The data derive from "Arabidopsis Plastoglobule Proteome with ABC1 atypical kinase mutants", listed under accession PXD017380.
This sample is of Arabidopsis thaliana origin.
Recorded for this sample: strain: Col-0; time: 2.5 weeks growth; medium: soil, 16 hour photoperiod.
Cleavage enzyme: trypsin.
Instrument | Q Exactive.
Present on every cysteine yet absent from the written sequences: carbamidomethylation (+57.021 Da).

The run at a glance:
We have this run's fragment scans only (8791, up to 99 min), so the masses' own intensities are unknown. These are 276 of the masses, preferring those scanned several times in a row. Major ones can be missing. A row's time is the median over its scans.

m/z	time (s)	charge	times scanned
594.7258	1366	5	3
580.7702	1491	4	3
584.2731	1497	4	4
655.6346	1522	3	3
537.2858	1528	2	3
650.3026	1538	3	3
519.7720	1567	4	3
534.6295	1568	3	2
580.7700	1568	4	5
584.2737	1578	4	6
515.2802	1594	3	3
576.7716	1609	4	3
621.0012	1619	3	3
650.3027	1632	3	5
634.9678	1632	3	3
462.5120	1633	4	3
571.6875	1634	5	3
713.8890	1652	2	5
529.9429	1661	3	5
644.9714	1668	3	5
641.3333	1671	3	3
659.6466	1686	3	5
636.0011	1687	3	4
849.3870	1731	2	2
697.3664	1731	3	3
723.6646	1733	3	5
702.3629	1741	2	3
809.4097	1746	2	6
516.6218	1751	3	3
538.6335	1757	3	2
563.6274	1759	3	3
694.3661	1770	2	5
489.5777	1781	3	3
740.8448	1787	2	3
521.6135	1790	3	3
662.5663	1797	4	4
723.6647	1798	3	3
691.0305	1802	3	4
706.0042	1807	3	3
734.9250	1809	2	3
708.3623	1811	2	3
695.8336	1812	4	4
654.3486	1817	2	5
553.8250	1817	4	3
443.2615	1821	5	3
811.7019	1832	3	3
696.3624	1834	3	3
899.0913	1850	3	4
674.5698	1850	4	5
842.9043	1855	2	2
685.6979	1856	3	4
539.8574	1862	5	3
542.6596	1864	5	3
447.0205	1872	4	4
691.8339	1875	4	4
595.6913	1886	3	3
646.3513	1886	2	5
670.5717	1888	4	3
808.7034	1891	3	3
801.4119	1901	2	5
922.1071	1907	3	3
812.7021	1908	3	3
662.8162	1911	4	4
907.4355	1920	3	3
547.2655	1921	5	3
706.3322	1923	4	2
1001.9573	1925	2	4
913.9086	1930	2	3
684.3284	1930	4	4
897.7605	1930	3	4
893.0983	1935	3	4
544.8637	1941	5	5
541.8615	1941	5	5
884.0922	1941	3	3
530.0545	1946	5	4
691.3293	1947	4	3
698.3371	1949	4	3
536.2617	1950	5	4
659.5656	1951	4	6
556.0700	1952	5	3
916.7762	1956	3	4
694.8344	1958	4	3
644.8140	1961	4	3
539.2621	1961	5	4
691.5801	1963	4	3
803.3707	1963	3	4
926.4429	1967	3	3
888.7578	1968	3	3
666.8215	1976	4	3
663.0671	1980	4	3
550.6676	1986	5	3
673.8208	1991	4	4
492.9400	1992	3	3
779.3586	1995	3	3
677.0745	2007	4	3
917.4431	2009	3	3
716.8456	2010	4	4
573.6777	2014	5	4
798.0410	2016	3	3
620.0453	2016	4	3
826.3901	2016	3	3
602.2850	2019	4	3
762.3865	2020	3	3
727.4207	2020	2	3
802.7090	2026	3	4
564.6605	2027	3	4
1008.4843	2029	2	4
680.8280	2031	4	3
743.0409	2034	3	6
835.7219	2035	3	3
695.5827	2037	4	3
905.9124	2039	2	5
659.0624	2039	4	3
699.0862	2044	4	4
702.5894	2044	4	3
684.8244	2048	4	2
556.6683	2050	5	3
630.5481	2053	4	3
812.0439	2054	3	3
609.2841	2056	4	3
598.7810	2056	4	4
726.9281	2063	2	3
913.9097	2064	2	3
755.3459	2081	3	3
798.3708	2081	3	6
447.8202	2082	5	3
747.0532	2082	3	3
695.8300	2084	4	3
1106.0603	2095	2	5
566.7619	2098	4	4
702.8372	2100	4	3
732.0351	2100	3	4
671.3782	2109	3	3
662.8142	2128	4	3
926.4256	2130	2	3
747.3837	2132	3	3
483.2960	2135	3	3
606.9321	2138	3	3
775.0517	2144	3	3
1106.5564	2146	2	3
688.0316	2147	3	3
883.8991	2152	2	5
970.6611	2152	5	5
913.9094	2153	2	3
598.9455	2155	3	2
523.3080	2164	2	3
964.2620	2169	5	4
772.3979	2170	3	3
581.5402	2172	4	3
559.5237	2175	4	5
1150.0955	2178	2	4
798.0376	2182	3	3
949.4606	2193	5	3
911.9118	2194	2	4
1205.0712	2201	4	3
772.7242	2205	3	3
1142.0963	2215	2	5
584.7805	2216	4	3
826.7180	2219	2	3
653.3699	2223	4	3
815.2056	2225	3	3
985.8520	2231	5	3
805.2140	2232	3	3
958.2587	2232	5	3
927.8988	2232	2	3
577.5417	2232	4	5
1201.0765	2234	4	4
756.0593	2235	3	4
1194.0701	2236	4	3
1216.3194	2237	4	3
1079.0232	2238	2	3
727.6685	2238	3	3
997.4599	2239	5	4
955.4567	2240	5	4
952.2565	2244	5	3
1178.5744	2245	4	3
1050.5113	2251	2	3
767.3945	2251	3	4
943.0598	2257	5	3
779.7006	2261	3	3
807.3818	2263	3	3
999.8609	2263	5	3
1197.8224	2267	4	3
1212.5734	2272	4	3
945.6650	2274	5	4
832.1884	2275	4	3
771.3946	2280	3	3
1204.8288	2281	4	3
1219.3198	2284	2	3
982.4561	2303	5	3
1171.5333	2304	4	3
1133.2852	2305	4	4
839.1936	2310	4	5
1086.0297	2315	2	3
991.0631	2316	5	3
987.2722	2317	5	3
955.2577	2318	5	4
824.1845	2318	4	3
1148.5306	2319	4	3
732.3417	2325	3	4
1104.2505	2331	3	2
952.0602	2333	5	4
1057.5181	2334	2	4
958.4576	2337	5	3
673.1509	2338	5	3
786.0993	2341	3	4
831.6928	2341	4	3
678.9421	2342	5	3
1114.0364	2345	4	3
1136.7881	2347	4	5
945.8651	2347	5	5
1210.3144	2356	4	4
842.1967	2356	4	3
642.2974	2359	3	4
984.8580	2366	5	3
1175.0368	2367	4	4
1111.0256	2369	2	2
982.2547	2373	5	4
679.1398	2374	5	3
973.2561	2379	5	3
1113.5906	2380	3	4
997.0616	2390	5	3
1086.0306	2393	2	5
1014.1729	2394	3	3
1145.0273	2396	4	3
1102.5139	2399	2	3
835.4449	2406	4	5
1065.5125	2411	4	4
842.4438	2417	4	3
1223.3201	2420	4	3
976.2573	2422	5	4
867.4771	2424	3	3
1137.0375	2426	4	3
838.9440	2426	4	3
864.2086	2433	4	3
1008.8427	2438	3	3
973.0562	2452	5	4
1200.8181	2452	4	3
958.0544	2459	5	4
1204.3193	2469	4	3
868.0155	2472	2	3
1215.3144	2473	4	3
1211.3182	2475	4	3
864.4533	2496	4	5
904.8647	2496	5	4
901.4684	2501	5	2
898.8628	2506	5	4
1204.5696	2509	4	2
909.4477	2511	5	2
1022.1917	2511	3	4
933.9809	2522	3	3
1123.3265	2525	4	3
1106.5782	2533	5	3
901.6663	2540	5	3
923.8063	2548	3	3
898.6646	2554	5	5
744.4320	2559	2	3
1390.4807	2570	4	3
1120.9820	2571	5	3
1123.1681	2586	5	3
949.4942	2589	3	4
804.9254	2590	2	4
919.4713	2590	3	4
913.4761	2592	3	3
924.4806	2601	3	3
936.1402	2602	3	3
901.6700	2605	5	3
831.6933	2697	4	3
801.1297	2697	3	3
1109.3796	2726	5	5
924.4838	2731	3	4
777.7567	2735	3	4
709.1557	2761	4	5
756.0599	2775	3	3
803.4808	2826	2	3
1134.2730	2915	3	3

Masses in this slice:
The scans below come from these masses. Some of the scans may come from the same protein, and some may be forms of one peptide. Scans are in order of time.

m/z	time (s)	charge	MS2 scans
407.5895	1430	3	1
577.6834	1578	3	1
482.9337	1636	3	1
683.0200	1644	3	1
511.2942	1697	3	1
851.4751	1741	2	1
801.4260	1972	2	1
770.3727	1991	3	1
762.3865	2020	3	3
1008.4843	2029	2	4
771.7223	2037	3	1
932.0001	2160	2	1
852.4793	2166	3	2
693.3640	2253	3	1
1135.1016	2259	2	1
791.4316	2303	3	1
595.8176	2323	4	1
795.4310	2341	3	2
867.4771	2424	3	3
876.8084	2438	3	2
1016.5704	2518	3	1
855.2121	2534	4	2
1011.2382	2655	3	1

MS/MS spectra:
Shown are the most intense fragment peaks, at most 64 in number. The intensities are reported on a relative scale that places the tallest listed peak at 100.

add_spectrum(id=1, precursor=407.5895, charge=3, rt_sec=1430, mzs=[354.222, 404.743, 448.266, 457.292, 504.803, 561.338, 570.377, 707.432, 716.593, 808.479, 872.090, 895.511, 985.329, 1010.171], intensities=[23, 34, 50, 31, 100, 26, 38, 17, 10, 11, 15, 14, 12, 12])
Fragment annotation: {"457.292": "y4", "570.377": "y5 +L", "707.432": "y6 +H", "354.222": "y6²⁺", "808.479": "y7 +T", "404.743": "y7²⁺", "895.511": "y8 +S", "448.266": "y8²⁺", "504.803": "y9²⁺ +L", "561.338": "y10²⁺ +I"}
Proposed peptide: VILSTHLGRPK (prob. 0.99)

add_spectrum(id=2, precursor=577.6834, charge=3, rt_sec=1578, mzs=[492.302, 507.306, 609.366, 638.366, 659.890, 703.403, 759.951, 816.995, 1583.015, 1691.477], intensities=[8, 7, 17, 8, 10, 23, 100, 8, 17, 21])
Fragment annotation: {"609.366": "y11²⁺", "659.890": "y12²⁺ +T", "703.403": "y13²⁺ +S", "759.951": "y14²⁺ +L"}
Proposed peptide: VILSTHLGRPK(fo)GVTPK (prob. 0.15) / VILSTHLGRPKGVT(fo)PK (prob. 0.15) / none of these (prob. 0.70)
These differ only in where the modification sits.

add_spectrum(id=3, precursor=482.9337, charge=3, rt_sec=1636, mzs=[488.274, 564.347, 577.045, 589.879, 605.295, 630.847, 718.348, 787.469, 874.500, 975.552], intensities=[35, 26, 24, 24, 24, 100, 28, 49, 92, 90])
Fragment annotation: {"787.469": "y7", "874.500": "y8 +S", "975.552": "y9 +T", "488.274": "y9²⁺", "630.847": "y12²⁺ +GDL"}
Proposed peptide: SVGDLTSADLKGK(fo)K (prob. 0.20) / SVGDLTSADLK(fo)GKK (prob. 0.15) / none of these (prob. 0.65)
These differ only in where the modification sits.

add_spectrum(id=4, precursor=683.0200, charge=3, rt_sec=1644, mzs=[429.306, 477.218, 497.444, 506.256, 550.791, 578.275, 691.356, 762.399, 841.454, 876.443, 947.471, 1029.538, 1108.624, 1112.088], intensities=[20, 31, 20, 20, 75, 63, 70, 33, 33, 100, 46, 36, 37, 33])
Fragment annotation: {"477.218": "y4", "578.275": "y5 +T", "691.356": "y6 +L", "762.399": "y7 +A", "876.443": "y8 +N", "947.471": "y9 +A", "1029.538": "b11", "550.791": "b12²⁺ +A", "841.454": "b9-NH3"}
Proposed peptide: STSLKVQGGGNAANALTCAAR (prob. 0.90)

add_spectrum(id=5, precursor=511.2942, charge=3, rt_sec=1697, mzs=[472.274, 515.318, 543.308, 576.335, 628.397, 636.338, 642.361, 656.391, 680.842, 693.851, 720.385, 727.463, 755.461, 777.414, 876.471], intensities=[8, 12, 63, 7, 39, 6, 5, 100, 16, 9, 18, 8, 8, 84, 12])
Fragment annotation: {"576.335": "y5", "720.385": "y7 +GS", "777.414": "y8 +G", "876.471": "y9 +V", "472.274": "b4", "543.308": "b5 +A", "656.391": "b6 +I", "755.461": "b7 +V", "628.397": "a6", "727.463": "a7"}
Proposed peptide: RPFAAIVGGSKVSS(fo)K (prob. 0.10) / RPFAAIVGGSKVS(fo)SK (prob. 0.10) / RPFAAIVGGSK(fo)VSSK (prob. 0.05) / RPFAAIVGGS(fo)KVSSK (prob. 0.05) / none of these (prob. 0.70)
These differ only in where the modification sits.

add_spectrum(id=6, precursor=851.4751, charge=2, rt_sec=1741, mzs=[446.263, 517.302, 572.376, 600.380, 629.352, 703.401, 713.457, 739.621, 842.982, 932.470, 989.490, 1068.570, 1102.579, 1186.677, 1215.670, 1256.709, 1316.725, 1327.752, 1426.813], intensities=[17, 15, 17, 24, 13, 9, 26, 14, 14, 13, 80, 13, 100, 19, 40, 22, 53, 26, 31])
Fragment annotation: {"446.263": "y4", "517.302": "y5 +A", "703.401": "y7 +SV", "932.470": "y10 +GGD", "989.490": "y11 +G", "1102.579": "y12 +I", "1215.670": "y13 +I", "1316.725": "y14 +T", "600.380": "b6", "713.457": "b7 +I", "1256.709": "b14", "1327.752": "b15 +A", "1426.813": "b16 +V", "1068.570": "b12-H2O", "572.376": "a6"}
Proposed peptide: KGVTTIIGGGDSVAAVEK (prob. 0.99)

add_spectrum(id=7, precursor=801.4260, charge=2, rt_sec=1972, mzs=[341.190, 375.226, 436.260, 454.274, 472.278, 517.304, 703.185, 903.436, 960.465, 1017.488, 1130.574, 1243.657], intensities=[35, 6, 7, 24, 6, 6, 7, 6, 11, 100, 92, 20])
Fragment annotation: {"375.226": "y3 +VEK", "517.304": "y5 +AA", "903.436": "y9", "960.465": "y10 +G", "1017.488": "y11 +G", "1130.574": "y12 +I", "1243.657": "y13 +I", "472.278": "b5"}
Proposed peptide: GVTTIIGGGDS(fo)VAAVEK (prob. 0.35) / none of these (prob. 0.65)

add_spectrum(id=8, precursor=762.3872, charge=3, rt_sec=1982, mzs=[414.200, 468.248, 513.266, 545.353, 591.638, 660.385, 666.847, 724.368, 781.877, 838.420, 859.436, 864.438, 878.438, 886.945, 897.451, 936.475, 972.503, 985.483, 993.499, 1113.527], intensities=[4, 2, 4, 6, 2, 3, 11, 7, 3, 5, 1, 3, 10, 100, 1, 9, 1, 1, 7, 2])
Fragment annotation: {"545.353": "y4", "660.385": "y5 +D", "666.847": "y11²⁺", "724.368": "y12²⁺ +D", "781.877": "y13²⁺ +D", "886.945": "y15²⁺ +PL", "936.475": "y16²⁺ +V", "993.499": "y17²⁺ +N", "414.200": "b4", "513.266": "b5 +V", "859.436": "y7-NH3", "972.503": "y8-NH3", "878.438": "y15-NH3²⁺"}
Proposed peptide: ADLNVPLDDNQTITDDTRIR (prob. 0.90)

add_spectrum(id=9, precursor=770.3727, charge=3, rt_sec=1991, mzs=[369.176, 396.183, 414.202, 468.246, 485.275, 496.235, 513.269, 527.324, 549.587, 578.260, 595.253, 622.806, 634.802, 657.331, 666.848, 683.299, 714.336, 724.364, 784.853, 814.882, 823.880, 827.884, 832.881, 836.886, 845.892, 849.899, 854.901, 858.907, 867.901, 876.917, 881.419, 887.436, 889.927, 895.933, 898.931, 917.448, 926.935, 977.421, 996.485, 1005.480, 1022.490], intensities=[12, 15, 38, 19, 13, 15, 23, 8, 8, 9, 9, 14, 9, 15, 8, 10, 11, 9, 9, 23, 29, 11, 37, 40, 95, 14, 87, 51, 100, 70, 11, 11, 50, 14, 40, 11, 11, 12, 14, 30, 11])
Fragment annotation: {"666.848": "y11²⁺", "724.364": "y12²⁺ +D", "898.931": "y15²⁺ +PLD(al)", "1005.480": "y17²⁺ +NV", "414.202": "b4", "513.269": "b5 +V", "977.421": "b9", "784.853": "y13-H2O²⁺", "889.927": "y15-H2O²⁺", "996.485": "y17-H2O²⁺", "496.235": "b5-NH3", "485.275": "a5"}
Proposed peptide: ADLNVPLDDNQTITDDTRIR + an aluminium ion in place of three protons (+23.958 Da) (site open) (prob. 0.40) / none of these (prob. 0.60)

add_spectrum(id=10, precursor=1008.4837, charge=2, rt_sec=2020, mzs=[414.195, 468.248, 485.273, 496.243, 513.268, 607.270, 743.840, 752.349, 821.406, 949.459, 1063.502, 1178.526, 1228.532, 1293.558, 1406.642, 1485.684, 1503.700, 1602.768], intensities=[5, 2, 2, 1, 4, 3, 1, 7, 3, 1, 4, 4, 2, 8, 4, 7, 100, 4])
Compared with scan 8, the neutral mass is about 269.19 Da lighter. Shared peaks include scan 8's b4 and b5. Moved by the same mass, divided by the ion's charge: that scan's y15²⁺ to 752.349 (y13²⁺ here).
Fragment annotation: {"607.270": "y5", "821.406": "y7 +TI", "949.459": "y8 +Q", "1063.502": "y9 +N", "1178.526": "y10 +D", "1293.558": "y11 +D", "1406.642": "y12 +L", "1503.700": "y13 +P", "752.349": "y13²⁺", "1602.768": "y14 +V", "414.195": "b4", "513.268": "b5 +V", "1485.684": "y13-H2O", "743.840": "y13-NH3²⁺", "496.243": "b5-NH3", "485.273": "a5"}
Proposed peptide: ADLNVPLDDNQTITDDTR (prob. 0.99)

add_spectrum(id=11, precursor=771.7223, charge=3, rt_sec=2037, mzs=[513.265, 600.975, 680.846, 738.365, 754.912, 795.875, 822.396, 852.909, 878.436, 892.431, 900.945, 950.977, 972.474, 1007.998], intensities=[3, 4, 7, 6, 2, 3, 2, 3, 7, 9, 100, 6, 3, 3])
Fragment annotation: {"680.846": "y11²⁺", "738.365": "y12²⁺ +D", "795.875": "y13²⁺ +D", "900.945": "y15²⁺ +PL", "513.265": "b5", "892.431": "y15-NH3²⁺"}
Proposed peptide: ADLNVPLDDNQT(fo)ITDDTRIR (prob. 0.10) / ADLNVPLDDNQTIT(fo)DDTRIR (prob. 0.10) / ADLNVPLDDNQTITDDT(fo)RIR (prob. 0.10) / none of these (prob. 0.70)
These differ only in where the modification sits.

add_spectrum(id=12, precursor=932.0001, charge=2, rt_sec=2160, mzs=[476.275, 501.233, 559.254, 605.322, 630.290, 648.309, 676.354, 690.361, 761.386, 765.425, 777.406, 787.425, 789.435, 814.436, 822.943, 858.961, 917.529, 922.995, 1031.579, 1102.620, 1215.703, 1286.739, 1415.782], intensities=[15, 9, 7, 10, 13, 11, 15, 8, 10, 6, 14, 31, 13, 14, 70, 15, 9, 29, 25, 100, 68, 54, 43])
Fragment annotation: {"476.275": "y4", "605.322": "y5 +E", "676.354": "y6 +A", "789.435": "y7 +L", "917.529": "y8 +K", "1031.579": "y9 +N", "1102.620": "y10 +A", "1215.703": "y11 +I", "1286.739": "y12 +A", "1415.782": "y13 +E", "787.425": "y15²⁺ +GT", "822.943": "y16²⁺ +A", "648.309": "b7", "761.386": "b8 +I", "858.961": "b17²⁺", "814.436": "y16-NH3²⁺", "559.254": "b6-H2O", "630.290": "b7-H2O", "922.995": "p-H2O²⁺"}
Proposed peptide: FAAGTEAIANKLAELSEK (prob. 0.99)

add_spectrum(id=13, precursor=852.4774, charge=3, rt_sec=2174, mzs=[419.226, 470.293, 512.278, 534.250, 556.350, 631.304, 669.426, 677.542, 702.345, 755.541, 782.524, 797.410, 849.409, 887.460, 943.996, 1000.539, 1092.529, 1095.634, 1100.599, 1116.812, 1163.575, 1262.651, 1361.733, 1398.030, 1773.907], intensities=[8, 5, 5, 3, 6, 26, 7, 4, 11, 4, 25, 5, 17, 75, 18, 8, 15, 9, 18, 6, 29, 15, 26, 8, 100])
Fragment annotation: {"419.226": "y4", "534.250": "y5 +D", "631.304": "y6 +P", "702.345": "y7 +A", "849.409": "y8 +F", "1092.529": "y10 +DK", "1163.575": "y11 +A", "1262.651": "y12 +V", "1361.733": "y13 +V", "1773.907": "y17", "887.460": "y17²⁺", "943.996": "y18²⁺ +L", "1000.539": "y19²⁺ +L", "1100.599": "y21²⁺ +SL", "556.350": "b6", "669.426": "b7 +L", "782.524": "b8 +L", "1095.634": "b11 +PTD"}
Proposed peptide: AKGVSLLLPTDVVVADKFAPDANSK (prob. 0.99)

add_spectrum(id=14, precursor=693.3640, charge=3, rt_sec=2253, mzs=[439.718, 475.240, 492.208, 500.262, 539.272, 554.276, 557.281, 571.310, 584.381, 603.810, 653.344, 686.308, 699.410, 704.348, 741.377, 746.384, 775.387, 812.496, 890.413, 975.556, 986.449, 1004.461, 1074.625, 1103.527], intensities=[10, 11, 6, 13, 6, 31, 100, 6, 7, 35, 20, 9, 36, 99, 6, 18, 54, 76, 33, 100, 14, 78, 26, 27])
Fragment annotation: {"500.262": "y4", "557.281": "y5 +G", "704.348": "y6 +F", "775.387": "y7 +A", "890.413": "y8 +D", "1004.461": "y9 +N", "1103.527": "y10 +V", "584.381": "b6", "699.410": "b7 +D", "812.496": "b8 +L", "975.556": "b9 +Y", "1074.625": "b10 +V", "539.272": "y5-H2O", "986.449": "y9-H2O", "492.208": "int YVND"}
Proposed peptide: KLASLADLYVNDAFGTAH(ox)R (prob. 0.70) / none of these (prob. 0.30)

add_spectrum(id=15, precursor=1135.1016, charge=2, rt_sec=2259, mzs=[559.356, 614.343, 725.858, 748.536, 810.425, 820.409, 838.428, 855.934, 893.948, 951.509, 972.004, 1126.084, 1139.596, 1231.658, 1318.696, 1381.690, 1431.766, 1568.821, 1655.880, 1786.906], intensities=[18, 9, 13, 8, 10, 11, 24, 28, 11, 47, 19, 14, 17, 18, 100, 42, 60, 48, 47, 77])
Fragment annotation: {"1231.658": "y13", "1318.696": "y14 +S", "1431.766": "y15 +I", "1568.821": "y16 +H", "1655.880": "y17 +S", "1786.906": "y18 +M", "893.948": "y18²⁺", "972.004": "y20²⁺ +GV", "614.343": "b7", "838.428": "b9 +SH", "951.509": "b10 +I", "1139.596": "b12 +ST", "1381.690": "b16", "855.934": "b19²⁺ +SLE", "820.409": "b9-H2O", "725.858": "b17-H2O²⁺", "1126.084": "p-H2O²⁺"}
Proposed peptide: VGVAGVMSHISTGGGASLELLEGK (prob. 0.90)

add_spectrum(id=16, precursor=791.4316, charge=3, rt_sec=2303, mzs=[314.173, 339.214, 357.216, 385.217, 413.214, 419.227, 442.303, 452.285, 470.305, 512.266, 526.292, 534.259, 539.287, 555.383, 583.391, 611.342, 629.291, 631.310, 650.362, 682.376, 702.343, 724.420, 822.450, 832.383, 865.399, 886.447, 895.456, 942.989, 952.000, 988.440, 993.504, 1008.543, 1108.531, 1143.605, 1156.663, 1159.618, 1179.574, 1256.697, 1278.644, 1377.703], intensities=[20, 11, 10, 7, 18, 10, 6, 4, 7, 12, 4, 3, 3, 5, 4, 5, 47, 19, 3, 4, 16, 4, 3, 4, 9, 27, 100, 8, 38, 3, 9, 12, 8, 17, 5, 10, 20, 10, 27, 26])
Fragment annotation: nothing assigned
Proposed peptide: none found

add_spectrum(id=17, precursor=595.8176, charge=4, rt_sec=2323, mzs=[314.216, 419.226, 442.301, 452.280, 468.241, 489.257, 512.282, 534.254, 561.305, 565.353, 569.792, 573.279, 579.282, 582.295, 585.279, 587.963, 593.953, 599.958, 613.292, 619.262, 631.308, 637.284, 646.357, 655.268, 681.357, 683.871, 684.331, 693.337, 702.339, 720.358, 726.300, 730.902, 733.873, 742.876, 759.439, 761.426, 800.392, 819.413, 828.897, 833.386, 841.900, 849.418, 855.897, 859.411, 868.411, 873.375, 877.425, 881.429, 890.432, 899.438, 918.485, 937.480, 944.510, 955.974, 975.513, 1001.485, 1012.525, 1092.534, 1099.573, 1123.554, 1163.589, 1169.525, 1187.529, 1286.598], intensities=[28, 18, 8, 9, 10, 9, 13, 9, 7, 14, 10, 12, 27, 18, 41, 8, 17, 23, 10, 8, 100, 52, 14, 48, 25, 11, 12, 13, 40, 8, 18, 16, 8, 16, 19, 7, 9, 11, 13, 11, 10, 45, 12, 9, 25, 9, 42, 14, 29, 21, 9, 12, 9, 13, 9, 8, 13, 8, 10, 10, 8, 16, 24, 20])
Against scan 13, the neutral mass is about 175.17 Da lighter. The peaks in common include scan 13's y4, y5, y6, y7, y8, y10 and y11.
Fragment annotation: {"419.226": "y4", "534.254": "y5 +D", "631.308": "y6 +P", "702.339": "y7 +A", "849.418": "y8 +F", "489.257": "y9²⁺ +K", "1092.534": "y10 +D", "1163.589": "y11 +A", "582.295": "y11²⁺", "681.357": "y13²⁺ +VV", "730.902": "y14²⁺ +V", "800.392": "y15²⁺ +D(al)", "899.438": "y17²⁺ +PT", "599.958": "y17³⁺", "955.974": "y18²⁺ +L", "1012.525": "y19²⁺ +L", "613.292": "y6-H2O", "684.331": "y7-H2O", "573.279": "y11-H2O²⁺", "841.900": "y16-H2O²⁺", "890.432": "y17-H2O²⁺", "452.280": "b5-H2O"}
Proposed peptide: GVSLLLPTDVVVADKFAPDANSK plus an aluminium ion in place of three protons (+23.958 Da), site not determined (prob. 0.90)

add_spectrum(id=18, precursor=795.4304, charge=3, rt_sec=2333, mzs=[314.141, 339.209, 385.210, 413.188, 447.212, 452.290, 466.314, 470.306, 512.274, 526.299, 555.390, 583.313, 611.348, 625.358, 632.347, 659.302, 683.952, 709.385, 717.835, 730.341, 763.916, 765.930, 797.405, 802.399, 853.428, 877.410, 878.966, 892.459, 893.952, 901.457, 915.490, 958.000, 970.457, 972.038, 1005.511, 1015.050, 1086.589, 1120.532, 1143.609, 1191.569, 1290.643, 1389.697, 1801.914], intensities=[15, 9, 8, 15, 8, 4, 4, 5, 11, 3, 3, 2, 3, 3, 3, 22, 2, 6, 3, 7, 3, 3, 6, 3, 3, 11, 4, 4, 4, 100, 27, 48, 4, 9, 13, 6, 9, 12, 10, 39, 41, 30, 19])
Relative to scan 17, this peptide measures about 4.03 Da heavier. Shifted by that mass, divided by the ion's charge: that scan's y15²⁺ to 802.399, y17²⁺ to 901.457, y18²⁺ to 958.000.
Fragment annotation: {"659.302": "y6", "730.341": "y7 +A", "877.410": "y8 +F", "1005.511": "y9 +K", "1120.532": "y10 +D", "1191.569": "y11 +A", "1290.643": "y12 +V", "1389.697": "y13 +V", "802.399": "y15²⁺ +DV", "1801.914": "y17 +PT", "901.457": "y17²⁺", "958.000": "y18²⁺ +L", "470.306": "b5", "892.459": "y17-H2O²⁺", "339.209": "b4-H2O", "452.290": "b5-H2O", "385.210": "int VVAD", "512.274": "int PTDVV", "611.348": "int PTDVVV"}
Proposed peptide: GVSLLLPTDVVVADKFAPDANS(fo)K (prob. 0.80) / none of these (prob. 0.20)

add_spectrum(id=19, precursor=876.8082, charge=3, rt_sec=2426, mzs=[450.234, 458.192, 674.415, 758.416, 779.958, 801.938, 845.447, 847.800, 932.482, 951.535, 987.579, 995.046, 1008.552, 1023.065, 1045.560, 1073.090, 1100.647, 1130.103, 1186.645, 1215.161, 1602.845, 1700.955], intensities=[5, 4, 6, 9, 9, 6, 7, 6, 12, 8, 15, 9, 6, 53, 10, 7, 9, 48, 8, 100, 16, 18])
Fragment annotation: {"674.415": "y6", "987.579": "y9 +ELA", "1100.647": "y10 +L", "1700.955": "y15", "1023.065": "y19²⁺", "1130.103": "y21²⁺ +S(fo)V", "1186.645": "y22²⁺ +L", "1215.161": "y23²⁺ +G"}
Proposed peptide: AQGLS(fo)VGSSLVEEDKLELATELLAK (prob. 0.35) / none of these (prob. 0.65)

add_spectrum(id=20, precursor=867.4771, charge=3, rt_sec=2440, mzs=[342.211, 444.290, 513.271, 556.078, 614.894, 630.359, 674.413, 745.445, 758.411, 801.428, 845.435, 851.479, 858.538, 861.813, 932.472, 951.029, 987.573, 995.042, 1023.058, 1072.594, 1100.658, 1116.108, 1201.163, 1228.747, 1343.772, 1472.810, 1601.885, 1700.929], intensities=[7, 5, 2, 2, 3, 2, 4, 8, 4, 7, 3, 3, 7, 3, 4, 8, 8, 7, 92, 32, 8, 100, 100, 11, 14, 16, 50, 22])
Fragment annotation: {"674.413": "y6", "745.445": "y7 +A", "858.538": "y8 +L", "987.573": "y9 +E", "1100.658": "y10 +L", "1228.747": "y11 +K", "1343.772": "y12 +D", "1472.810": "y13 +E", "1601.885": "y14 +E", "801.428": "y14²⁺", "1700.929": "y15 +V", "951.029": "y17²⁺ +SL", "1023.058": "y19²⁺ +GS", "1072.594": "y20²⁺ +V", "1116.108": "y21²⁺ +S", "1201.163": "y23²⁺ +GL", "861.813": "p-NH3³⁺"}
Proposed peptide: AQGLSVGSSLVEEDKLELATELLAK (prob. 0.99)

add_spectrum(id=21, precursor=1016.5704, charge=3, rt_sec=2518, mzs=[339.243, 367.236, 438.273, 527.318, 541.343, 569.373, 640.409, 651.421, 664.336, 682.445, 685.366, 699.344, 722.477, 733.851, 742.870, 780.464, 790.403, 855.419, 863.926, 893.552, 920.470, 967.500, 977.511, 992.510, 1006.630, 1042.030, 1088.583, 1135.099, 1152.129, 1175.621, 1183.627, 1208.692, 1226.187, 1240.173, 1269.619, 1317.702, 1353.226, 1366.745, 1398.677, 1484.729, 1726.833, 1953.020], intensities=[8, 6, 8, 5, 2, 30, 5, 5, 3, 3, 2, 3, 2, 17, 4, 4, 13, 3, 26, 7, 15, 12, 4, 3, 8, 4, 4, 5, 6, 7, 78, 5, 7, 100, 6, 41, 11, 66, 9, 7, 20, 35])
Fragment annotation: {"569.373": "y6", "682.445": "y7 +L", "967.500": "b10", "1269.619": "b14", "699.344": "b16²⁺ +GA", "1484.729": "b17 +S", "742.870": "b17²⁺", "1726.833": "b19 +LE", "863.926": "b19²⁺", "920.470": "b20²⁺ +L", "1953.020": "b21 +L", "1183.627": "b25²⁺", "1240.173": "b26²⁺ +L", "1366.745": "b29²⁺ +PGV", "733.851": "b17-H2O²⁺", "790.403": "b18-H2O²⁺", "367.236": "int VLPG", "438.273": "int PGVIA"}
Proposed peptide: VGVAGVM(ox)SHISTGGGASLELLEGKVLPGVIAL (prob. 0.80) / VGVAGVMSH(ox)ISTGGGASLELLEGKVLPGVIAL (prob. 0.10)
These differ only in where the modification sits.

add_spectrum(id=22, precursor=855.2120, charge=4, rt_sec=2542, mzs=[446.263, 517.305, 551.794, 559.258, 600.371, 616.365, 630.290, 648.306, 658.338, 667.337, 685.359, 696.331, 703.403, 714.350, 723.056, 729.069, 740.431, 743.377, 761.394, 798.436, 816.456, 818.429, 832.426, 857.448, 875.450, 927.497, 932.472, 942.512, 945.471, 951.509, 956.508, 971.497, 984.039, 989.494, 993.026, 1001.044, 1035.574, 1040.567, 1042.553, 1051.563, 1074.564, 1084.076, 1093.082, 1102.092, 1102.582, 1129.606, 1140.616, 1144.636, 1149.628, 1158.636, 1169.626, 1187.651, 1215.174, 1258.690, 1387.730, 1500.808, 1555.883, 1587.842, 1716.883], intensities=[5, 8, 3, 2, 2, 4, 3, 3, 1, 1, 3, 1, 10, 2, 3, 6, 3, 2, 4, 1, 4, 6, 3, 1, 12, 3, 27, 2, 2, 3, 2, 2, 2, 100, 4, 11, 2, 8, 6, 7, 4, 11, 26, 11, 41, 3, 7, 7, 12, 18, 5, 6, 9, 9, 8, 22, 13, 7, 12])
Relative to scan 6, this peptide measures about 1715.88 Da heavier. Shared peaks include scan 6's y4, y5, y7, y10, y11 and y12.
Fragment annotation: {"446.263": "y4", "517.305": "y5 +A", "616.365": "y6 +V", "703.403": "y7 +S", "818.429": "y8 +D", "875.450": "y9 +G", "932.472": "y10 +G", "989.494": "y11 +G", "1102.582": "y12 +I", "551.794": "y12²⁺", "648.306": "b7", "761.394": "b8 +I", "832.426": "b9 +A", "1074.564": "b11 +NK", "1187.651": "b12 +L", "1258.690": "b13 +A", "1387.730": "b14 +E", "1500.808": "b15 +L", "1587.842": "b16 +S", "1716.883": "b17 +E", "951.509": "b19²⁺ +KG", "1001.044": "b20²⁺ +V", "1051.563": "b21²⁺ +T", "1102.092": "b22²⁺ +T", "1158.636": "b23²⁺ +I", "1215.174": "b24²⁺ +I", "857.448": "y9-H2O", "971.497": "y11-H2O", "559.258": "b6-H2O", "630.290": "b7-H2O", "743.377": "b8-H2O", "1169.626": "b12-H2O", "685.359": "b14-H2O²⁺", "942.512": "b19-H2O²⁺", "1042.553": "b21-H2O²⁺", "1093.082": "b22-H2O²⁺", "1149.628": "b23-H2O²⁺"}
Proposed peptide: FAAGTEAIANKLAELSEKGVTTIIGGGDSVAAVEK (prob. 0.99)

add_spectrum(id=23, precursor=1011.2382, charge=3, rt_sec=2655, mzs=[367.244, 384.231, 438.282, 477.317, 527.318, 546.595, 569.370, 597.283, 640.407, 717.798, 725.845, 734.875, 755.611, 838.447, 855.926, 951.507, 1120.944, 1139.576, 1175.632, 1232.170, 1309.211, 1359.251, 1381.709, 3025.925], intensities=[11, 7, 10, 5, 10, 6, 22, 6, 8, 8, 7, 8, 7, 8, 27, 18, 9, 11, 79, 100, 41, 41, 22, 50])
Against scan 15, this peptide measures about 762.50 Da heavier. Shared peaks include that scan's b10, b12, b16 and b19²⁺.
Fragment annotation: {"569.370": "y6", "384.231": "b5", "951.507": "b10", "1139.576": "b12 +ST", "1381.709": "b16", "734.875": "b17²⁺ +S", "855.926": "b19²⁺ +LE", "1175.632": "b25²⁺", "1232.170": "b26²⁺ +L", "1309.211": "b28²⁺ +PG", "725.845": "b17-H2O²⁺"}
Proposed peptide: VGVAGVMSHISTGGGASLELLEGKVLPGVIAL (prob. 0.90)

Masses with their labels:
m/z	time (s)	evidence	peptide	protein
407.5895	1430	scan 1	VILSTHLGRPK	PGK1 (or a close relative)
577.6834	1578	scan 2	VILSTHLGRPK(fo)GVTPK (only a guess)	PGK1 (or a close relative), if the peptide is right
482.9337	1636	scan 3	SVGDLTSADLKGK(fo)K (only a guess)	PGK1, if the peptide is right
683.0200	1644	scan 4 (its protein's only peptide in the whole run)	STSLKVQGGGNAANALTCAAR	PfkB-like carbohydrate kinase family protein (F4JM15) (rests on one peptide)
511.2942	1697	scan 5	RPFAAIVGGSKVSS(fo)K (only a guess)	PGK1 (or a close relative), if the peptide is right
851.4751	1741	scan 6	KGVTTIIGGGDSVAAVEK	PGK1 (or a close relative)
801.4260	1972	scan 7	GVTTIIGGGDS(fo)VAAVEK (only a guess)	PGK1 (or a close relative), if the peptide is right
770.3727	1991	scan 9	ADLNVPLDDNQTITDDTRIR plus an aluminium ion in place of three protons (+23.958 Da), site not determined (only a guess)	PGK1, if the peptide is right
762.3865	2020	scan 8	ADLNVPLDDNQTITDDTRIR	PGK1
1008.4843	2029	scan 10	ADLNVPLDDNQTITDDTR	PGK1
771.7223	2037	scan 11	ADLNVPLDDNQT(fo)ITDDTRIR (only a guess)	PGK1, if the peptide is right
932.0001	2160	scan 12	FAAGTEAIANKLAELSEK	PGK1
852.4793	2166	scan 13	AKGVSLLLPTDVVVADKFAPDANSK	PGK1
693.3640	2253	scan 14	KLASLADLYVNDAFGTAH(ox)R (uncertain)	PGK1 (or a close relative), if the peptide is right
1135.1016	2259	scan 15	VGVAGVMSHISTGGGASLELLEGK	PGK1 (or a close relative)
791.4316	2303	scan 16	unlabelled	-
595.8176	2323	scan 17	GVSLLLPTDVVVADKFAPDANSK plus an aluminium ion in place of three protons (+23.958 Da), site not determined	PGK1
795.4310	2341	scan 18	GVSLLLPTDVVVADKFAPDANS(fo)K (uncertain)	PGK1, if the peptide is right
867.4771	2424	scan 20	AQGLSVGSSLVEEDKLELATELLAK	PGK1
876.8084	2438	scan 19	AQGLS(fo)VGSSLVEEDKLELATELLAK (only a guess)	PGK1, if the peptide is right
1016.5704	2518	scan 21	VGVAGVM(ox)SHISTGGGASLELLEGKVLPGVIAL (site uncertain)	PGK1
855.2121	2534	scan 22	FAAGTEAIANKLAELSEKGVTTIIGGGDSVAAVEK	PGK1
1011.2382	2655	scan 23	VGVAGVMSHISTGGGASLELLEGKVLPGVIAL	PGK1

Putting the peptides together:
- Scans 1, 6, 8, 10, 12, 13, 15, 17, 20, 21, 22 and 23: 11 peptides of Phosphoglycerate kinase 1, chloroplastic (PGK1, Q9LD57). These scans cover residues 99-118, 134-144, 308-332, 335-359 and 407-473 of its 481 residues. 3 of the peptides could also come from a close relative. Scans 2, 3, 5, 7, 9, 11, 14, 18 and 19 may belong here too.